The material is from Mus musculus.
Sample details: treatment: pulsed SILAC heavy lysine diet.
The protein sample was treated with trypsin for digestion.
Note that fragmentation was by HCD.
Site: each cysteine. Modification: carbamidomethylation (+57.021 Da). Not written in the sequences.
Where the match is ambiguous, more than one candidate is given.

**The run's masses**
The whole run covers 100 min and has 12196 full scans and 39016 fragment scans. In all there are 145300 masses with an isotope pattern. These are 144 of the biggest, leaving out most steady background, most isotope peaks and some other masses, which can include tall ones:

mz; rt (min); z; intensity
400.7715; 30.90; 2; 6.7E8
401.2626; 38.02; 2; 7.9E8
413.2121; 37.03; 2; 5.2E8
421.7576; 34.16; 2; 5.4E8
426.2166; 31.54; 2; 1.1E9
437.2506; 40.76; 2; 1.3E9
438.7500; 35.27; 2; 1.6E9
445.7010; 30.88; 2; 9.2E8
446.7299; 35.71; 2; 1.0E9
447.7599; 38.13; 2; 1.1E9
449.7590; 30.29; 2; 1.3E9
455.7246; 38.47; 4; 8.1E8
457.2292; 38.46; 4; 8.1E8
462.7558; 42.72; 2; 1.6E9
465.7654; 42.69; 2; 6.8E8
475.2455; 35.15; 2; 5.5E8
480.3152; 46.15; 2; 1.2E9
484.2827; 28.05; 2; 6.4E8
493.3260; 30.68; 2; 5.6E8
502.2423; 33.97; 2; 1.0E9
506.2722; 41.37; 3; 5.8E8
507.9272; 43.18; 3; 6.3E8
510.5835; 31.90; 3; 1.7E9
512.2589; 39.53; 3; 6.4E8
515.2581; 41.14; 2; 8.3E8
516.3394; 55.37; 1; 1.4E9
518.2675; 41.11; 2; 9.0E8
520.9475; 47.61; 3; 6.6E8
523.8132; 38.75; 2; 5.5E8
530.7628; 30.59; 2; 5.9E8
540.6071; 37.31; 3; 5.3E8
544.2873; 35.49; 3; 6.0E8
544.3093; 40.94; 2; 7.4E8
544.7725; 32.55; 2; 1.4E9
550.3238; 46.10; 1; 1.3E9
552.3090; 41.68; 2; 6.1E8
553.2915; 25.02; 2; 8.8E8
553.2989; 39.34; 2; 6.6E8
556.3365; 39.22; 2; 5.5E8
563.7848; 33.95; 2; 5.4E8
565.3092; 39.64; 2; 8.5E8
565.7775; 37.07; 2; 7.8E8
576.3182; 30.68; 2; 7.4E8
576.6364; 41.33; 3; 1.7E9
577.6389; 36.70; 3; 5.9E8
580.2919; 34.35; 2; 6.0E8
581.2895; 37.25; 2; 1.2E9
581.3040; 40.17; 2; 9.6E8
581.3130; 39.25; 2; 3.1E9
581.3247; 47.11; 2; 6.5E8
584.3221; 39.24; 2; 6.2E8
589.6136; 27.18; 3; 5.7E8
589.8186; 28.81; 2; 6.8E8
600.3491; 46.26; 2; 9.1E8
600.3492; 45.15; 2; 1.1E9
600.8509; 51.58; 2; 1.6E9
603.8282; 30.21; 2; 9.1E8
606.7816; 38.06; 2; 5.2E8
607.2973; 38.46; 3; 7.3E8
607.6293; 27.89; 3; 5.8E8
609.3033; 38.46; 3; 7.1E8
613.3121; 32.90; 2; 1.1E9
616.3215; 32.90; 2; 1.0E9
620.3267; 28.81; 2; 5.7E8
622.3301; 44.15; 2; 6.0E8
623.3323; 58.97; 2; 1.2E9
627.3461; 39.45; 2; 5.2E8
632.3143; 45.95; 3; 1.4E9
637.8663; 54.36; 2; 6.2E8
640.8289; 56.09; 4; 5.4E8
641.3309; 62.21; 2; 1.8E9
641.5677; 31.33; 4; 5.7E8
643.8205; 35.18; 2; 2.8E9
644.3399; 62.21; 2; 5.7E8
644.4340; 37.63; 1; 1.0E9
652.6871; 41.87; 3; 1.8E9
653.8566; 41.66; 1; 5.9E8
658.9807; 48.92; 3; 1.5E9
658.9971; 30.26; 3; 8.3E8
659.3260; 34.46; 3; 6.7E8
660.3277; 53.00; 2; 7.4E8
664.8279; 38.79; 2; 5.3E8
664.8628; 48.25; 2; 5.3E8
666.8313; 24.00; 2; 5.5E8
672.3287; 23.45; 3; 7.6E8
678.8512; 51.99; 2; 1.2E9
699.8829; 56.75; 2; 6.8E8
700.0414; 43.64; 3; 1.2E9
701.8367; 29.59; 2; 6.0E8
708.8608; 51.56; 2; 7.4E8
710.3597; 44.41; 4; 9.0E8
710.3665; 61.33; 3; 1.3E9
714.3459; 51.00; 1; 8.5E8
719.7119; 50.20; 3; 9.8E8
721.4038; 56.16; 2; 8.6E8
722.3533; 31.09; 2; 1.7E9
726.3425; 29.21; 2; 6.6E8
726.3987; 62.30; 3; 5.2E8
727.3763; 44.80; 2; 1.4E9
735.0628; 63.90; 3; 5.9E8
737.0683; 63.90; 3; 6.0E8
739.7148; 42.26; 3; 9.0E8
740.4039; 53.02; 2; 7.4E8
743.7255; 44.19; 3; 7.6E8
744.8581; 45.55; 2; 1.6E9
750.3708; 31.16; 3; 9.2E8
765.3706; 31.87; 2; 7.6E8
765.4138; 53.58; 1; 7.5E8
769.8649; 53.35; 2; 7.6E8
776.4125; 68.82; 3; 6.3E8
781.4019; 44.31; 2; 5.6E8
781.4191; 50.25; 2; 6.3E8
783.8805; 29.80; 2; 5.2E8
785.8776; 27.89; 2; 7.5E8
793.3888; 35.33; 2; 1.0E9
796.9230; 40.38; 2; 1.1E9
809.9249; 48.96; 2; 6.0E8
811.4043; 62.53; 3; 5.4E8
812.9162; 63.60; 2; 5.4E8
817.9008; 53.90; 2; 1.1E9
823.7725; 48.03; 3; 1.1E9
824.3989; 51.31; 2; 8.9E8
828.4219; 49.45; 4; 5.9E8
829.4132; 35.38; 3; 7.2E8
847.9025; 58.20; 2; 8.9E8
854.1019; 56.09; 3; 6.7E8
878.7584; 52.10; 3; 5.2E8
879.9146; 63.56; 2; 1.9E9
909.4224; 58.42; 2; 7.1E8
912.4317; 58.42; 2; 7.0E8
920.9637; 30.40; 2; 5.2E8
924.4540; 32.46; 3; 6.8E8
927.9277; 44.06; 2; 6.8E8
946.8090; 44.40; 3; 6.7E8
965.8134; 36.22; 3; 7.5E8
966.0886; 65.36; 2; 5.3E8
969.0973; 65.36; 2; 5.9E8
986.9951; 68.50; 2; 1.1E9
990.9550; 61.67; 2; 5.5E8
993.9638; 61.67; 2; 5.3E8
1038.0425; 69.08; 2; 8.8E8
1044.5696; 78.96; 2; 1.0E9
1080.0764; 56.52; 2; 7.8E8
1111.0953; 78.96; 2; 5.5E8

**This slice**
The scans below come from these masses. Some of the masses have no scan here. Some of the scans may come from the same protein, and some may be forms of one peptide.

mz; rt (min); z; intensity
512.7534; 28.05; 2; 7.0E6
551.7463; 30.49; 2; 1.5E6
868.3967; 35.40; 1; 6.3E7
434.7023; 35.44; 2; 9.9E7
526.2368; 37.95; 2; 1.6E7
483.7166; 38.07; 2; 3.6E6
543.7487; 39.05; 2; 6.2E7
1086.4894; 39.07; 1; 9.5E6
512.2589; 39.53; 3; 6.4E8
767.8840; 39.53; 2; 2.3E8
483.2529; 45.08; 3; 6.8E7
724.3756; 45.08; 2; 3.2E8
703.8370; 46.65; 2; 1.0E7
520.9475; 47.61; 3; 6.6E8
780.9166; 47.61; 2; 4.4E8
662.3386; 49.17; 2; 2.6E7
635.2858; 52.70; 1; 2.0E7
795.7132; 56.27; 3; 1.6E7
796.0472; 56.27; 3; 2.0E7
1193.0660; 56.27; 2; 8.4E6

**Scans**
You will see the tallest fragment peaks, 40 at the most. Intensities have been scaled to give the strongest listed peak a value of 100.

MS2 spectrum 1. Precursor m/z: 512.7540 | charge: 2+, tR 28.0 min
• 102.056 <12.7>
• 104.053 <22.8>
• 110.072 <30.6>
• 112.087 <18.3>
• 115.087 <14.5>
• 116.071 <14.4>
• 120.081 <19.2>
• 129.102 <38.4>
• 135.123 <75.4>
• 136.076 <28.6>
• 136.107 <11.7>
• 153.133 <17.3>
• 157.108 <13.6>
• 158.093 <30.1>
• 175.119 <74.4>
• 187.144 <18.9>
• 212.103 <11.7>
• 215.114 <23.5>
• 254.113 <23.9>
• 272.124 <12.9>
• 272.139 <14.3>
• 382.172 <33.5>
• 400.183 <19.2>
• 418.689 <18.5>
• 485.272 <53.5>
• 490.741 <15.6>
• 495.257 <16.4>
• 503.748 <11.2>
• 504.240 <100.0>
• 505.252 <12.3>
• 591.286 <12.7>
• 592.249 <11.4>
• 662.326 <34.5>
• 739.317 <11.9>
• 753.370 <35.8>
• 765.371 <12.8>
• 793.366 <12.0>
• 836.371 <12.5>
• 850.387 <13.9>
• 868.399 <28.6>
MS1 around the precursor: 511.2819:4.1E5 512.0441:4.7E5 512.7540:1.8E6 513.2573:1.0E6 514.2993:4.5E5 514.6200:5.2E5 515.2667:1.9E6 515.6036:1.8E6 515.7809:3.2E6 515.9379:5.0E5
Identified fragments:
- 175.119: y_1 +R
- 505.252: y_5
- 753.370: y_7 +TF
- 868.399: y_8 +D
- 272.139: b_2 +RD
- 591.286: b_5 +TFA
- 662.326: b_6 +A
- 793.366: b_7 +M
- 850.387: b_8 +G
- 157.108: y_1-H2O
- 158.093: y_1-NH3
- 215.114: y_2-NH3
- 765.371: a_7
- 503.748: p-H2O²⁺
- 504.240: p-NH3²⁺
- 104.053: M immonium
- 112.087: R-NH3 immonium
- 120.081: F immonium
Candidates, best first:
1. RDTFAAMGR, 99%

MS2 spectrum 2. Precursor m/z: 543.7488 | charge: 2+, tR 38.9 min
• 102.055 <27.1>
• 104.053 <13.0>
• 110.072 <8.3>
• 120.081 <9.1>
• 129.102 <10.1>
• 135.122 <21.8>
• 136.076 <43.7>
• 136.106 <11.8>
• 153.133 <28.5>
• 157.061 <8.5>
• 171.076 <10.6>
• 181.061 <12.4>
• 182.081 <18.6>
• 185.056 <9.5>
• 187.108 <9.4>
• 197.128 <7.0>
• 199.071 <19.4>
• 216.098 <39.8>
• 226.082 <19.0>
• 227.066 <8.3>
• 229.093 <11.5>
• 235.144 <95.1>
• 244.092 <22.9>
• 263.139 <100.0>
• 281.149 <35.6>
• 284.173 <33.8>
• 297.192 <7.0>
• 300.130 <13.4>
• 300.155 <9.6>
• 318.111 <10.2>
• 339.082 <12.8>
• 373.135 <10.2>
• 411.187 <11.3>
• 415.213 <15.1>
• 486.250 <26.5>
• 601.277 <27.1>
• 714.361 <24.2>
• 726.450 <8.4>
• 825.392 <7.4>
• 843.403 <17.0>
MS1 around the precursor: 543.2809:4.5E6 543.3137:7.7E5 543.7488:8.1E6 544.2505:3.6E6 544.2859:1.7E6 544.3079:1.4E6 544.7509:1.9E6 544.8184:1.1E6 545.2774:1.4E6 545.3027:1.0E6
Identified fragments:
- 153.133: y_1 +K(+6)
- 284.173: y_2 +M
- 415.213: y_3 +M
- 486.250: y_4 +A
- 601.277: y_5 +D
- 714.361: y_6 +L
- 843.403: y_7 +E
- 244.092: b_2 +NE
- 373.135: b_3 +E
- 135.122: y_1-H2O
- 136.106: y_1-NH3
- 825.392: y_7-H2O
- 226.082: b_2-H2O
- 227.066: b_2-NH3
- 216.098: a_2
- 300.155: internal LDA
- 318.111: internal DAM
- 102.055: E immonium
- 104.053: M immonium
Candidates, best first:
1. NEELDAMMK(+6), 99%

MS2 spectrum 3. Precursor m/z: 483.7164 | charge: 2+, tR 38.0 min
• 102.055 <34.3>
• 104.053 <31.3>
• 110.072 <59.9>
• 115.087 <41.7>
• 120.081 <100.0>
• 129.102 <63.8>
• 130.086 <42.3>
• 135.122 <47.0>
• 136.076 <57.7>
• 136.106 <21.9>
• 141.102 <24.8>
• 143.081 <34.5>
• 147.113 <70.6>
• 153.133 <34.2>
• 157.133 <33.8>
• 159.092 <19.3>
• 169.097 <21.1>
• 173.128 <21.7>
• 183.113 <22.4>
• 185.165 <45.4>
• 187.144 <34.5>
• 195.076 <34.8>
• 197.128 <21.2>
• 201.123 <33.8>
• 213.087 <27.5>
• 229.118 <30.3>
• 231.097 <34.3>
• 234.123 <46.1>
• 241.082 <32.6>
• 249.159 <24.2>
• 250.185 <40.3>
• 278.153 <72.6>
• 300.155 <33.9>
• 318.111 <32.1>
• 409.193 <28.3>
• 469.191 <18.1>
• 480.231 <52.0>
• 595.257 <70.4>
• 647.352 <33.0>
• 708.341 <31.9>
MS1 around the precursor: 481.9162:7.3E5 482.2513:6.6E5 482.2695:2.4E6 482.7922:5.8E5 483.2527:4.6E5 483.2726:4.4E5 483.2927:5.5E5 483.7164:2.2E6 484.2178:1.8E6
Identified fragments:
- 147.113: y_1 +K
- 278.153: y_2 +M
- 409.193: y_3 +M
- 480.231: y_4 +A
- 595.257: y_5 +D
- 708.341: y_6 +L
- 129.102: y_1-H2O
- 130.086: y_1-NH3
- 241.082: b_2-H2O
- 469.191: b_4-H2O
- 102.055: a_1
- 231.097: a_2
- 300.155: internal LDA
- 318.111: internal DAM
- 104.053: M immonium
Candidates, best first:
1. EELDAMMK, 99%

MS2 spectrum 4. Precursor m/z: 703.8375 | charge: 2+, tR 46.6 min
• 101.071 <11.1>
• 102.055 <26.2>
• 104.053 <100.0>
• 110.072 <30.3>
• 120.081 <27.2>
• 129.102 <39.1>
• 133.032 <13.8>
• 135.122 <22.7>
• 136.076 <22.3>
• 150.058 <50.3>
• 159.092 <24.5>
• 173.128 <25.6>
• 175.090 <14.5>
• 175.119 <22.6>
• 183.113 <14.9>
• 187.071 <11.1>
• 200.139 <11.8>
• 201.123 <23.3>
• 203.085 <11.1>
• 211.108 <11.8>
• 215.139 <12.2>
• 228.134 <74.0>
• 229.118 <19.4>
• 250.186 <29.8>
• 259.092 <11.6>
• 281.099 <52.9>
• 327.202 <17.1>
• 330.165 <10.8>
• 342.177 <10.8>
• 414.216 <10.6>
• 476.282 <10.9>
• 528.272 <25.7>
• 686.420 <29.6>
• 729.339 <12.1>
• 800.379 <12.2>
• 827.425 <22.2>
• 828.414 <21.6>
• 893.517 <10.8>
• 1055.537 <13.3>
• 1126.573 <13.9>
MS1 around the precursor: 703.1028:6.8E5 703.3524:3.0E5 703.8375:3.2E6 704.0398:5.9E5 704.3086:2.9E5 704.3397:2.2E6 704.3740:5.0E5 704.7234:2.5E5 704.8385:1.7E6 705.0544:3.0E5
Identified fragments:
- 150.058: y_1 +M
- 281.099: y_2 +M
- 228.134: b_2 +LN
- 327.202: b_3 +V
- 827.425: b_7
- 414.216: b_7²⁺
- 1055.537: b_9 +LD
- 528.272: b_9²⁺
- 1126.573: b_10 +A
- 211.108: b_2-NH3
- 200.139: a_2
- 175.090: internal AM-CO
- 187.071: internal DA
- 201.123: internal LD-CO
- 203.085: internal AM
- 229.118: internal LD
- 259.092: internal EE
- 102.055: E immonium
- 104.053: M immonium
Candidates, best first:
1. LNVKNEELDAMM, 99%

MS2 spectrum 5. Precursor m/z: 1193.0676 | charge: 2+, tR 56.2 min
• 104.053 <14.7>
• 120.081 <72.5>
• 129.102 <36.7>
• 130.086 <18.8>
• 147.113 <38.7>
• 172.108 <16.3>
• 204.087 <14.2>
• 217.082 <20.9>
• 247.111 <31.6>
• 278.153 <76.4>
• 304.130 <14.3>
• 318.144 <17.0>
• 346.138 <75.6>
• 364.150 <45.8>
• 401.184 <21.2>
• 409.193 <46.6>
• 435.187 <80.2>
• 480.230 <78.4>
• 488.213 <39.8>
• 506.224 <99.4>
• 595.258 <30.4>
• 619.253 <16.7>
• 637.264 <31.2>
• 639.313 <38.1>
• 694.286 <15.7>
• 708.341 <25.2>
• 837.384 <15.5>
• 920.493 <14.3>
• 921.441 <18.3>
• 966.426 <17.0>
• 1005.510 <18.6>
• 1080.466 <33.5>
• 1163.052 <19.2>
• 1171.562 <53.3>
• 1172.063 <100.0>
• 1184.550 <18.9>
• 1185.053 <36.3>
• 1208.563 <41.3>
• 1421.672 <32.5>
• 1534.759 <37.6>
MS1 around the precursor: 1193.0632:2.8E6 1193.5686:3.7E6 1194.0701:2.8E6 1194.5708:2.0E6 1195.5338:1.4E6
Against scan 3, the neutral mass is about 1418.70 Da heavier. Shared peaks include scan 3's y_1, y_2, y_3, y_4, y_5 and y_6.
Identified fragments:
- 147.113: y_1 +K
- 278.153: y_2 +M
- 409.193: y_3 +M
- 480.230: y_4 +A
- 595.258: y_5 +D
- 708.341: y_6 +L
- 837.384: y_7 +E
- 966.426: y_8 +E
- 1080.466: y_9 +N
- 1208.563: y_10 +K
- 1421.672: y_12 +NV
- 1534.759: y_13 +L
- 217.082: b_2 +DT
- 364.150: b_3 +F
- 435.187: b_4 +A
- 506.224: b_5 +A
- 637.264: b_6 +M
- 694.286: b_7 +G
- 129.102: y_1-H2O
- 130.086: y_1-NH3
- 346.138: b_3-H2O
- 488.213: b_5-H2O
- 619.253: b_6-H2O
- 1184.550: p-NH3²⁺
- 104.053: M immonium
- 120.081: F immonium
- 1185.053: p-NH3²⁺+i
Candidates, best first:
1. DTFAAMGR(cit)LNVKNEELDAMMK, 90%

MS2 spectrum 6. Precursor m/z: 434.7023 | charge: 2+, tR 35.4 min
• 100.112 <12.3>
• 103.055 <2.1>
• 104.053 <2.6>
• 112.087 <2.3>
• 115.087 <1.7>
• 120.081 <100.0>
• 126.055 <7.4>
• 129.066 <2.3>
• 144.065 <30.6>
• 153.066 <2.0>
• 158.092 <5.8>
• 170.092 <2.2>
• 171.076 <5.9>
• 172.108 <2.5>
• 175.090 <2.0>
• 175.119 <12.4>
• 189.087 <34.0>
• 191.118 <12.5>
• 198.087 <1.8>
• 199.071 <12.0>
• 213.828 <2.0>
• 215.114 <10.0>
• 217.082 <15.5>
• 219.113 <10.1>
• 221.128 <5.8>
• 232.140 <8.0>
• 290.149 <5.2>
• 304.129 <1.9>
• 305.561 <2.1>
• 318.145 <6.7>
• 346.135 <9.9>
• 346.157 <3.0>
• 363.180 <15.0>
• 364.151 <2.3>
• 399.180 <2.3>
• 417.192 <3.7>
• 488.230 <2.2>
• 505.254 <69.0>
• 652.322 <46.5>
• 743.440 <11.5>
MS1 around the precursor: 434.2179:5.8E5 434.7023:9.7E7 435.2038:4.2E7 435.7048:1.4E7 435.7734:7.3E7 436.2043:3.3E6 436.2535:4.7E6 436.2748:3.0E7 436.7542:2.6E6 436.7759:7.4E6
Identified fragments:
- 175.119: y_1 +R
- 232.140: y_2 +G
- 363.180: y_3 +M
- 505.254: y_5 +AA
- 652.322: y_6 +F
- 217.082: b_2 +DT
- 364.151: b_3 +F
- 158.092: y_1-NH3
- 215.114: y_2-NH3
- 346.157: y_3-NH3
- 417.192: y_4-NH3
- 488.230: y_5-NH3
- 199.071: b_2-H2O
- 346.135: b_3-H2O
- 189.087: a_2
- 191.118: internal FA-CO
- 219.113: internal FA
- 290.149: internal FAA
- 104.053: M immonium
- 112.087: R-NH3 immonium
- 120.081: F immonium
Candidates, best first:
1. DTFAAMGR, 99%

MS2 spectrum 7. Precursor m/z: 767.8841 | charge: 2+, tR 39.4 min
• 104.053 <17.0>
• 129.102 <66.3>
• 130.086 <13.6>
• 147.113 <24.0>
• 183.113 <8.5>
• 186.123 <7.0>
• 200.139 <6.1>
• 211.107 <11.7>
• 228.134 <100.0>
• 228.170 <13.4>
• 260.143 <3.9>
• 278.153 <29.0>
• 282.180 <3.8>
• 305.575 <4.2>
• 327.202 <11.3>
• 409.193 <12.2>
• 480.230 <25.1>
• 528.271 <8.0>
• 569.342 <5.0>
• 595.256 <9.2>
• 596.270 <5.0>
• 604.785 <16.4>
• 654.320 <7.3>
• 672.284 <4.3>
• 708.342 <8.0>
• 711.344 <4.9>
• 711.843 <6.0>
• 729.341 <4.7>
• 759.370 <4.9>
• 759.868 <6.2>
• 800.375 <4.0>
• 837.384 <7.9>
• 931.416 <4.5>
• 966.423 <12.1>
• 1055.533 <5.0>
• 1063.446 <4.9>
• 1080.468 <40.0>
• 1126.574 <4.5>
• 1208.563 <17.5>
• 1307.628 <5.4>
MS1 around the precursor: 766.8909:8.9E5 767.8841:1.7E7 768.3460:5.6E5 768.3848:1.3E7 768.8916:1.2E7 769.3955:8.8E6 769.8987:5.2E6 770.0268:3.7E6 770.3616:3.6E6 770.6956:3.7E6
Relative to scan 4, the neutral mass is about 128.09 Da heavier. Shared peaks include that scan's b_2, b_3, b_9, b_9²⁺ and b_10. Moved by the same mass: scan 4's y_1 to 278.153 (y_2 here), y_2 to 409.193 (y_3 here).
Identified fragments:
- 147.113: y_1 +K
- 278.153: y_2 +M
- 409.193: y_3 +M
- 480.230: y_4 +A
- 595.256: y_5 +D
- 708.342: y_6 +L
- 837.384: y_7 +E
- 966.423: y_8 +E
- 1080.468: y_9 +N
- 1208.563: y_10 +K
- 604.785: y_10²⁺
- 1307.628: y_11 +V
- 654.320: y_11²⁺
- 711.344: y_12²⁺ +N
- 228.134: b_2 +LN
- 327.202: b_3 +V
- 569.342: b_5 +KN
- 1055.533: b_9
- 528.271: b_9²⁺
- 1126.574: b_10 +A
- 129.102: y_1-H2O
- 130.086: y_1-NH3
- 260.143: y_2-H2O
- 1063.446: y_9-NH3
- 596.270: y_10-NH3²⁺
- 211.107: b_2-NH3
- 200.139: a_2
- 759.370: p-NH3²⁺
- 228.170: internal VK
- 104.053: M immonium
- 711.843: y_12²⁺+i
- 759.868: p-NH3²⁺+i
Candidates, best first:
1. LNVKNEELDAMMK, 99%

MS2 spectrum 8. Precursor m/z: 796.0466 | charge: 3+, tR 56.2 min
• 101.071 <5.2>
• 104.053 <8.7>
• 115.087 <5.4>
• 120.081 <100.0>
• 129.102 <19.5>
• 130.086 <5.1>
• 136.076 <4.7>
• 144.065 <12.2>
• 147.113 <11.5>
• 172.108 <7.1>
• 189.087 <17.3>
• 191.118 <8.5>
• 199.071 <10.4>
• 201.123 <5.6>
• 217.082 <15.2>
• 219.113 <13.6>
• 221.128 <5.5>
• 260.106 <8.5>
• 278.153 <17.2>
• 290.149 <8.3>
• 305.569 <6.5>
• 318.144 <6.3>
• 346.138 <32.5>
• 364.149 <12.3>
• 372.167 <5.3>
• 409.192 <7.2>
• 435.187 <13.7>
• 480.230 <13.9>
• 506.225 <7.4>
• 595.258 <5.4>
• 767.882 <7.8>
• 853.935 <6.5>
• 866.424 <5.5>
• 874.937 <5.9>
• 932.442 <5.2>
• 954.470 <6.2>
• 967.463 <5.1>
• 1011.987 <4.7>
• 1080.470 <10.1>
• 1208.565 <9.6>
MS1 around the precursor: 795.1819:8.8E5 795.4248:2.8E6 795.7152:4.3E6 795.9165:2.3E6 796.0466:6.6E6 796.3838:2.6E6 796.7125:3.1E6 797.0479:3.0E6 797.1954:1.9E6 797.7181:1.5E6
Identified fragments:
- 147.113: y_1 +K
- 278.153: y_2 +M
- 409.192: y_3 +M
- 480.230: y_4 +A
- 595.258: y_5 +D
- 1080.470: y_9
- 1208.565: y_10 +K
- 874.937: y_15²⁺
- 217.082: b_2 +DT
- 364.149: b_3 +F
- 435.187: b_4 +A
- 506.225: b_5 +A
- 129.102: y_1-H2O
- 130.086: y_1-NH3
- 866.424: y_15-NH3²⁺
- 967.463: y_17-NH3²⁺
- 199.071: b_2-H2O
- 346.138: b_3-H2O
- 189.087: a_2
- 191.118: internal FA-CO
- 219.113: internal FA
- 260.106: internal AMG
- 290.149: internal FAA
- 104.053: M immonium
- 120.081: F immonium
Candidates, best first:
1. DTFAAMGRLN(deam)VKNEELDAMMK at M+1, 90%

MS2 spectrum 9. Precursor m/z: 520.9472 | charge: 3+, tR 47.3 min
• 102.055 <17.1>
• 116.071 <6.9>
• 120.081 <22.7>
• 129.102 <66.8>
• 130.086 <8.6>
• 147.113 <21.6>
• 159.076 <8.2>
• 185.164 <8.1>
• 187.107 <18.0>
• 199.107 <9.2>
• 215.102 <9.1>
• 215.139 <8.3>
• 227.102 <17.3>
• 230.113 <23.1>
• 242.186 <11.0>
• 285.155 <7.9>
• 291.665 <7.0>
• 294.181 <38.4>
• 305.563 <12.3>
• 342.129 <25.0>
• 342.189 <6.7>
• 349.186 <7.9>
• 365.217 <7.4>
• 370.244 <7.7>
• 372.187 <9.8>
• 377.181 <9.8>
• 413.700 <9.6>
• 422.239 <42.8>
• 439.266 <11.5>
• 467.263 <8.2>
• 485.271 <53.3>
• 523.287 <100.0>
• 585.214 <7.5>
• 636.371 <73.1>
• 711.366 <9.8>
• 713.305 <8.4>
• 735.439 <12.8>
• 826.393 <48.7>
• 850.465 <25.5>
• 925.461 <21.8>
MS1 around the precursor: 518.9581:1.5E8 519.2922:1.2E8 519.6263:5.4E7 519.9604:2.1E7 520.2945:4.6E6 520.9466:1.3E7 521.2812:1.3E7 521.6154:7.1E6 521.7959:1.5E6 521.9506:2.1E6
Identified fragments:
- 147.113: y_1 +K
- 294.181: y_2 +F
- 365.217: y_3 +A
- 422.239: y_4 +G
- 523.287: y_5 +T
- 636.371: y_6 +I
- 735.439: y_7 +V
- 850.465: y_8 +D
- 242.186: b_2 +LK
- 370.244: b_4 +GA
- 485.271: b_5 +D
- 291.665: b_6²⁺ +P
- 711.366: b_7 +E
- 826.393: b_8 +D
- 413.700: b_8²⁺
- 925.461: b_9 +V
- 129.102: y_1-H2O
- 130.086: y_1-NH3
- 467.263: b_5-H2O
- 159.076: internal TG
- 187.107: internal DV-CO
- 199.107: internal PE-CO
- 215.102: internal DV
- 215.139: internal IT
- 227.102: internal PE
- 230.113: internal TGA
- 342.129: internal DPE
- 372.187: internal KGAD
- 377.181: internal TGAF
- 102.055: E immonium
- 120.081: F immonium
Candidates, best first:
1. LKGADPEDVITGAFK, 99%

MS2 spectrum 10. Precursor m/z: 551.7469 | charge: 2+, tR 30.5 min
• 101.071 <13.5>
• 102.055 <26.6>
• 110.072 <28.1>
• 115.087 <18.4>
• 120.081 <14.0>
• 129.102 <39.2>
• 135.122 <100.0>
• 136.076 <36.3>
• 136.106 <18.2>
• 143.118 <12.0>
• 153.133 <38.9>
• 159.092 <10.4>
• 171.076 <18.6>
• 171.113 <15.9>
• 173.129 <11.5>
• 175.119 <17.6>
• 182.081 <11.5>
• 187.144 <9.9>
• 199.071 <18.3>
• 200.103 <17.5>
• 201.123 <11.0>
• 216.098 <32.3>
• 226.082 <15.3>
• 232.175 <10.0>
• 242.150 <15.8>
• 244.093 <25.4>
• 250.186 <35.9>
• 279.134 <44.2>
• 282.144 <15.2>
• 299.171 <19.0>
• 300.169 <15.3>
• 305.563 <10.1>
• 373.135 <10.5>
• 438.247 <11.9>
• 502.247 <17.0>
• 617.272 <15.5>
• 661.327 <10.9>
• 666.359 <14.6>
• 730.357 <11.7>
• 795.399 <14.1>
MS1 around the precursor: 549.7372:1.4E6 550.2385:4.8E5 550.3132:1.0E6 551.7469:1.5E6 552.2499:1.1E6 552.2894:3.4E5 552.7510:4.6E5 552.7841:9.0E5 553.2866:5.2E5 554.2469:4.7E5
Relative to scan 2, the neutral mass is about 16.00 Da heavier. Recurring here: scan 2's b_2, b_3 and y_1. Shifted by that mass: that scan's y_2 to 300.169, y_4 to 502.247, y_5 to 617.272, y_6 to 730.357.
Identified fragments:
- 153.133: y_1 +K(+6)
- 300.169: y_2 +M(ox)
- 502.247: y_4 +AM
- 617.272: y_5 +D
- 730.357: y_6 +L
- 244.093: b_2 +NE
- 373.135: b_3 +E
- 135.122: y_1-H2O
- 136.106: y_1-NH3
- 438.247: y_4-CH4SO
- 666.359: y_6-CH4SO
- 795.399: y_7-CH4SO
- 226.082: b_2-H2O
- 216.098: a_2
- 102.055: E immonium
Candidates, best first:
1. NEELDAMM(ox)K(+6), 90%
2. NEELDAM(ox)MK(+6), 5%
The site of the modification is ambiguous.

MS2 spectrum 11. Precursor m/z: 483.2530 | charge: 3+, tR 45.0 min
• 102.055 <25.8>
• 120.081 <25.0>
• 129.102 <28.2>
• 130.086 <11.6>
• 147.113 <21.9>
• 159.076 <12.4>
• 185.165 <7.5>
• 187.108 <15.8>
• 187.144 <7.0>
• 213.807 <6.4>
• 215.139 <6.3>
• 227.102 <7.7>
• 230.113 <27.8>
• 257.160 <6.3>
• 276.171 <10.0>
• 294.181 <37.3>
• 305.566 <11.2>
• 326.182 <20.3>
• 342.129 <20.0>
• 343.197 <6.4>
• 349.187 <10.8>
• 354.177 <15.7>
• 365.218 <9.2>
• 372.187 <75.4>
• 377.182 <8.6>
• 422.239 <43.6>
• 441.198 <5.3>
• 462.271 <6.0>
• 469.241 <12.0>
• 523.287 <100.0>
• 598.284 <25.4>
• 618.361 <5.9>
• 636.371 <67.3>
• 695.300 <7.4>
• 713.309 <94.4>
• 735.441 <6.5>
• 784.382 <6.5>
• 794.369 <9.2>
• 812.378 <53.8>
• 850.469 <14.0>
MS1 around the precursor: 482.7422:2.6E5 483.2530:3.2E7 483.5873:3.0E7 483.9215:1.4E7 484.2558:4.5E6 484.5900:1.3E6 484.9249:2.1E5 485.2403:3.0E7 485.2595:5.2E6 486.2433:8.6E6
Relative to scan 9, the neutral mass is about 113.08 Da lighter. Shared peaks include that scan's y_1, y_2, y_3, y_4, y_5, y_6, y_7 and y_8. Shifted by that mass: scan 9's b_4 to 257.160 (b_3 here), b_5 to 372.187 (b_4 here), b_7 to 598.284 (b_6 here), b_8 to 713.309 (b_7 here), b_9 to 812.378 (b_8 here).
Identified fragments:
- 147.113: y_1 +K
- 294.181: y_2 +F
- 365.218: y_3 +A
- 422.239: y_4 +G
- 523.287: y_5 +T
- 636.371: y_6 +I
- 735.441: y_7 +V
- 850.469: y_8 +D
- 257.160: b_3 +KGA
- 372.187: b_4 +D
- 469.241: b_5 +P
- 598.284: b_6 +E
- 713.309: b_7 +D
- 812.378: b_8 +V
- 129.102: y_1-H2O
- 130.086: y_1-NH3
- 276.171: y_2-H2O
- 618.361: y_6-H2O
- 120.081: b_3-H2O²⁺
- 354.177: b_4-H2O
- 695.300: b_7-H2O
- 794.369: b_8-H2O
- 784.382: a_8
- 159.076: internal TG
- 187.144: internal IT-CO
- 215.139: internal IT
- 227.102: internal PE
- 230.113: internal TGA
- 342.129: internal DPE
- 343.197: internal ITGA
- 377.182: internal TGAF
- 441.198: internal PEDV
- 102.055: E immonium
Candidates, best first:
1. KGADPEDVITGAFK, 99%

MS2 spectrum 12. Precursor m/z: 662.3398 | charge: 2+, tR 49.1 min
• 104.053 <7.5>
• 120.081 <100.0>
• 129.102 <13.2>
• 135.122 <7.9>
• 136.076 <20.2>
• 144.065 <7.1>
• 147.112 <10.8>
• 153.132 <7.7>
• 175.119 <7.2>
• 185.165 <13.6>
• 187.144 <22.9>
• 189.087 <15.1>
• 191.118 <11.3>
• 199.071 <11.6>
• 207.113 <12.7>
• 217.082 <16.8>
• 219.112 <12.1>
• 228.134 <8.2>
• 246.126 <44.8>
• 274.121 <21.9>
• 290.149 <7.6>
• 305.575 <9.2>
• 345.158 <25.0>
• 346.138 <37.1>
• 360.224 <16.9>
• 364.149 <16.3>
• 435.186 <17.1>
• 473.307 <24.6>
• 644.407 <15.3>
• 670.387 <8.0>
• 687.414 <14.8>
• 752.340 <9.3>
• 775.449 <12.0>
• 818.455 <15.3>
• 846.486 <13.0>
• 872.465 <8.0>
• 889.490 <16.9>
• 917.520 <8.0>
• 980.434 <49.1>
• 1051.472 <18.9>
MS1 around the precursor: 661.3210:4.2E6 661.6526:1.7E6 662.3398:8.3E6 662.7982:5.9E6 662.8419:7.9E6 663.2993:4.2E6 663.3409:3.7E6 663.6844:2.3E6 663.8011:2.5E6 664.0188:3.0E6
Relative to scan 5, this peptide measures about 1061.46 Da lighter. The peaks in common include that scan's b_2, b_3, b_4 and y_1. Moved by the same mass: that scan's y_12 to 360.224 (y_3 here), y_13 to 473.307 (y_4 here).
Identified fragments:
- 147.112: y_1 +K
- 360.224: y_3 +NV
- 473.307: y_4 +L
- 687.414: y_6 +GR(cit)
- 818.455: y_7 +M
- 889.490: y_8 +A
- 217.082: b_2 +DT
- 364.149: b_3 +F
- 435.186: b_4 +A
- 129.102: y_1-H2O
- 670.387: y_6-NH3
- 872.465: y_8-NH3
- 199.071: b_2-H2O
- 346.138: b_3-H2O
- 189.087: a_2
- 191.118: internal FA-CO
- 219.112: internal FA
- 228.134: internal LN
- 274.121: internal AAM
- 290.149: internal FAA
- 104.053: M immonium
- 120.081: F immonium
Candidates, best first:
1. DTFAAMGR(cit)LNVK, 90%

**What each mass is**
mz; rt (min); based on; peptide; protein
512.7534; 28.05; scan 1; RDTFAAMGR; Myl11
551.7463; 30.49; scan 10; NEELDAMM(ox)K(+6) (site uncertain); Myl11
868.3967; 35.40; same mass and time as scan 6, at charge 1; DTFAAMGR; Myl11
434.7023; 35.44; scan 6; DTFAAMGR; Myl11
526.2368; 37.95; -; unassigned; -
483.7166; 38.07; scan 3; EELDAMMK; Myl11
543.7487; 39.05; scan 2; NEELDAMMK(+6); Myl11
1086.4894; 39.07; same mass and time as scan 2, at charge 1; NEELDAMMK(+6); Myl11
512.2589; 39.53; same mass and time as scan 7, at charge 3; LNVKNEELDAMMK; Myl11
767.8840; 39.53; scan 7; LNVKNEELDAMMK; Myl11
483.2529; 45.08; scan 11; KGADPEDVITGAFK; Myl11
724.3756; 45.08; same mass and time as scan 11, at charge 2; KGADPEDVITGAFK; Myl11
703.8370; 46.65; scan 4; LNVKNEELDAMM; Myl11
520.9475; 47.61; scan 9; LKGADPEDVITGAFK; Myl11
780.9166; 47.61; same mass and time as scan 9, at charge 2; LKGADPEDVITGAFK; Myl11
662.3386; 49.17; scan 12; DTFAAMGR(cit)LNVK; Myl11
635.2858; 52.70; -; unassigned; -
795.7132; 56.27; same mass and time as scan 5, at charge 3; DTFAAMGR(cit)LNVKNEELDAMMK; Myl11
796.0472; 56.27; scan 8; DTFAAMGRLN(deam)VKNEELDAMMK at M+1; Myl11
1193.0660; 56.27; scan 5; DTFAAMGR(cit)LNVKNEELDAMMK; Myl11

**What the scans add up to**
- Scans 1, 2, 3, 4, 5, 6, 7, 8, 9, 10, 11 and 12: 10 peptides of Myosin regulatory light chain 11 (Myl11, P97457). These scans cover residues 51-72 and 91-105 of its 169 residues.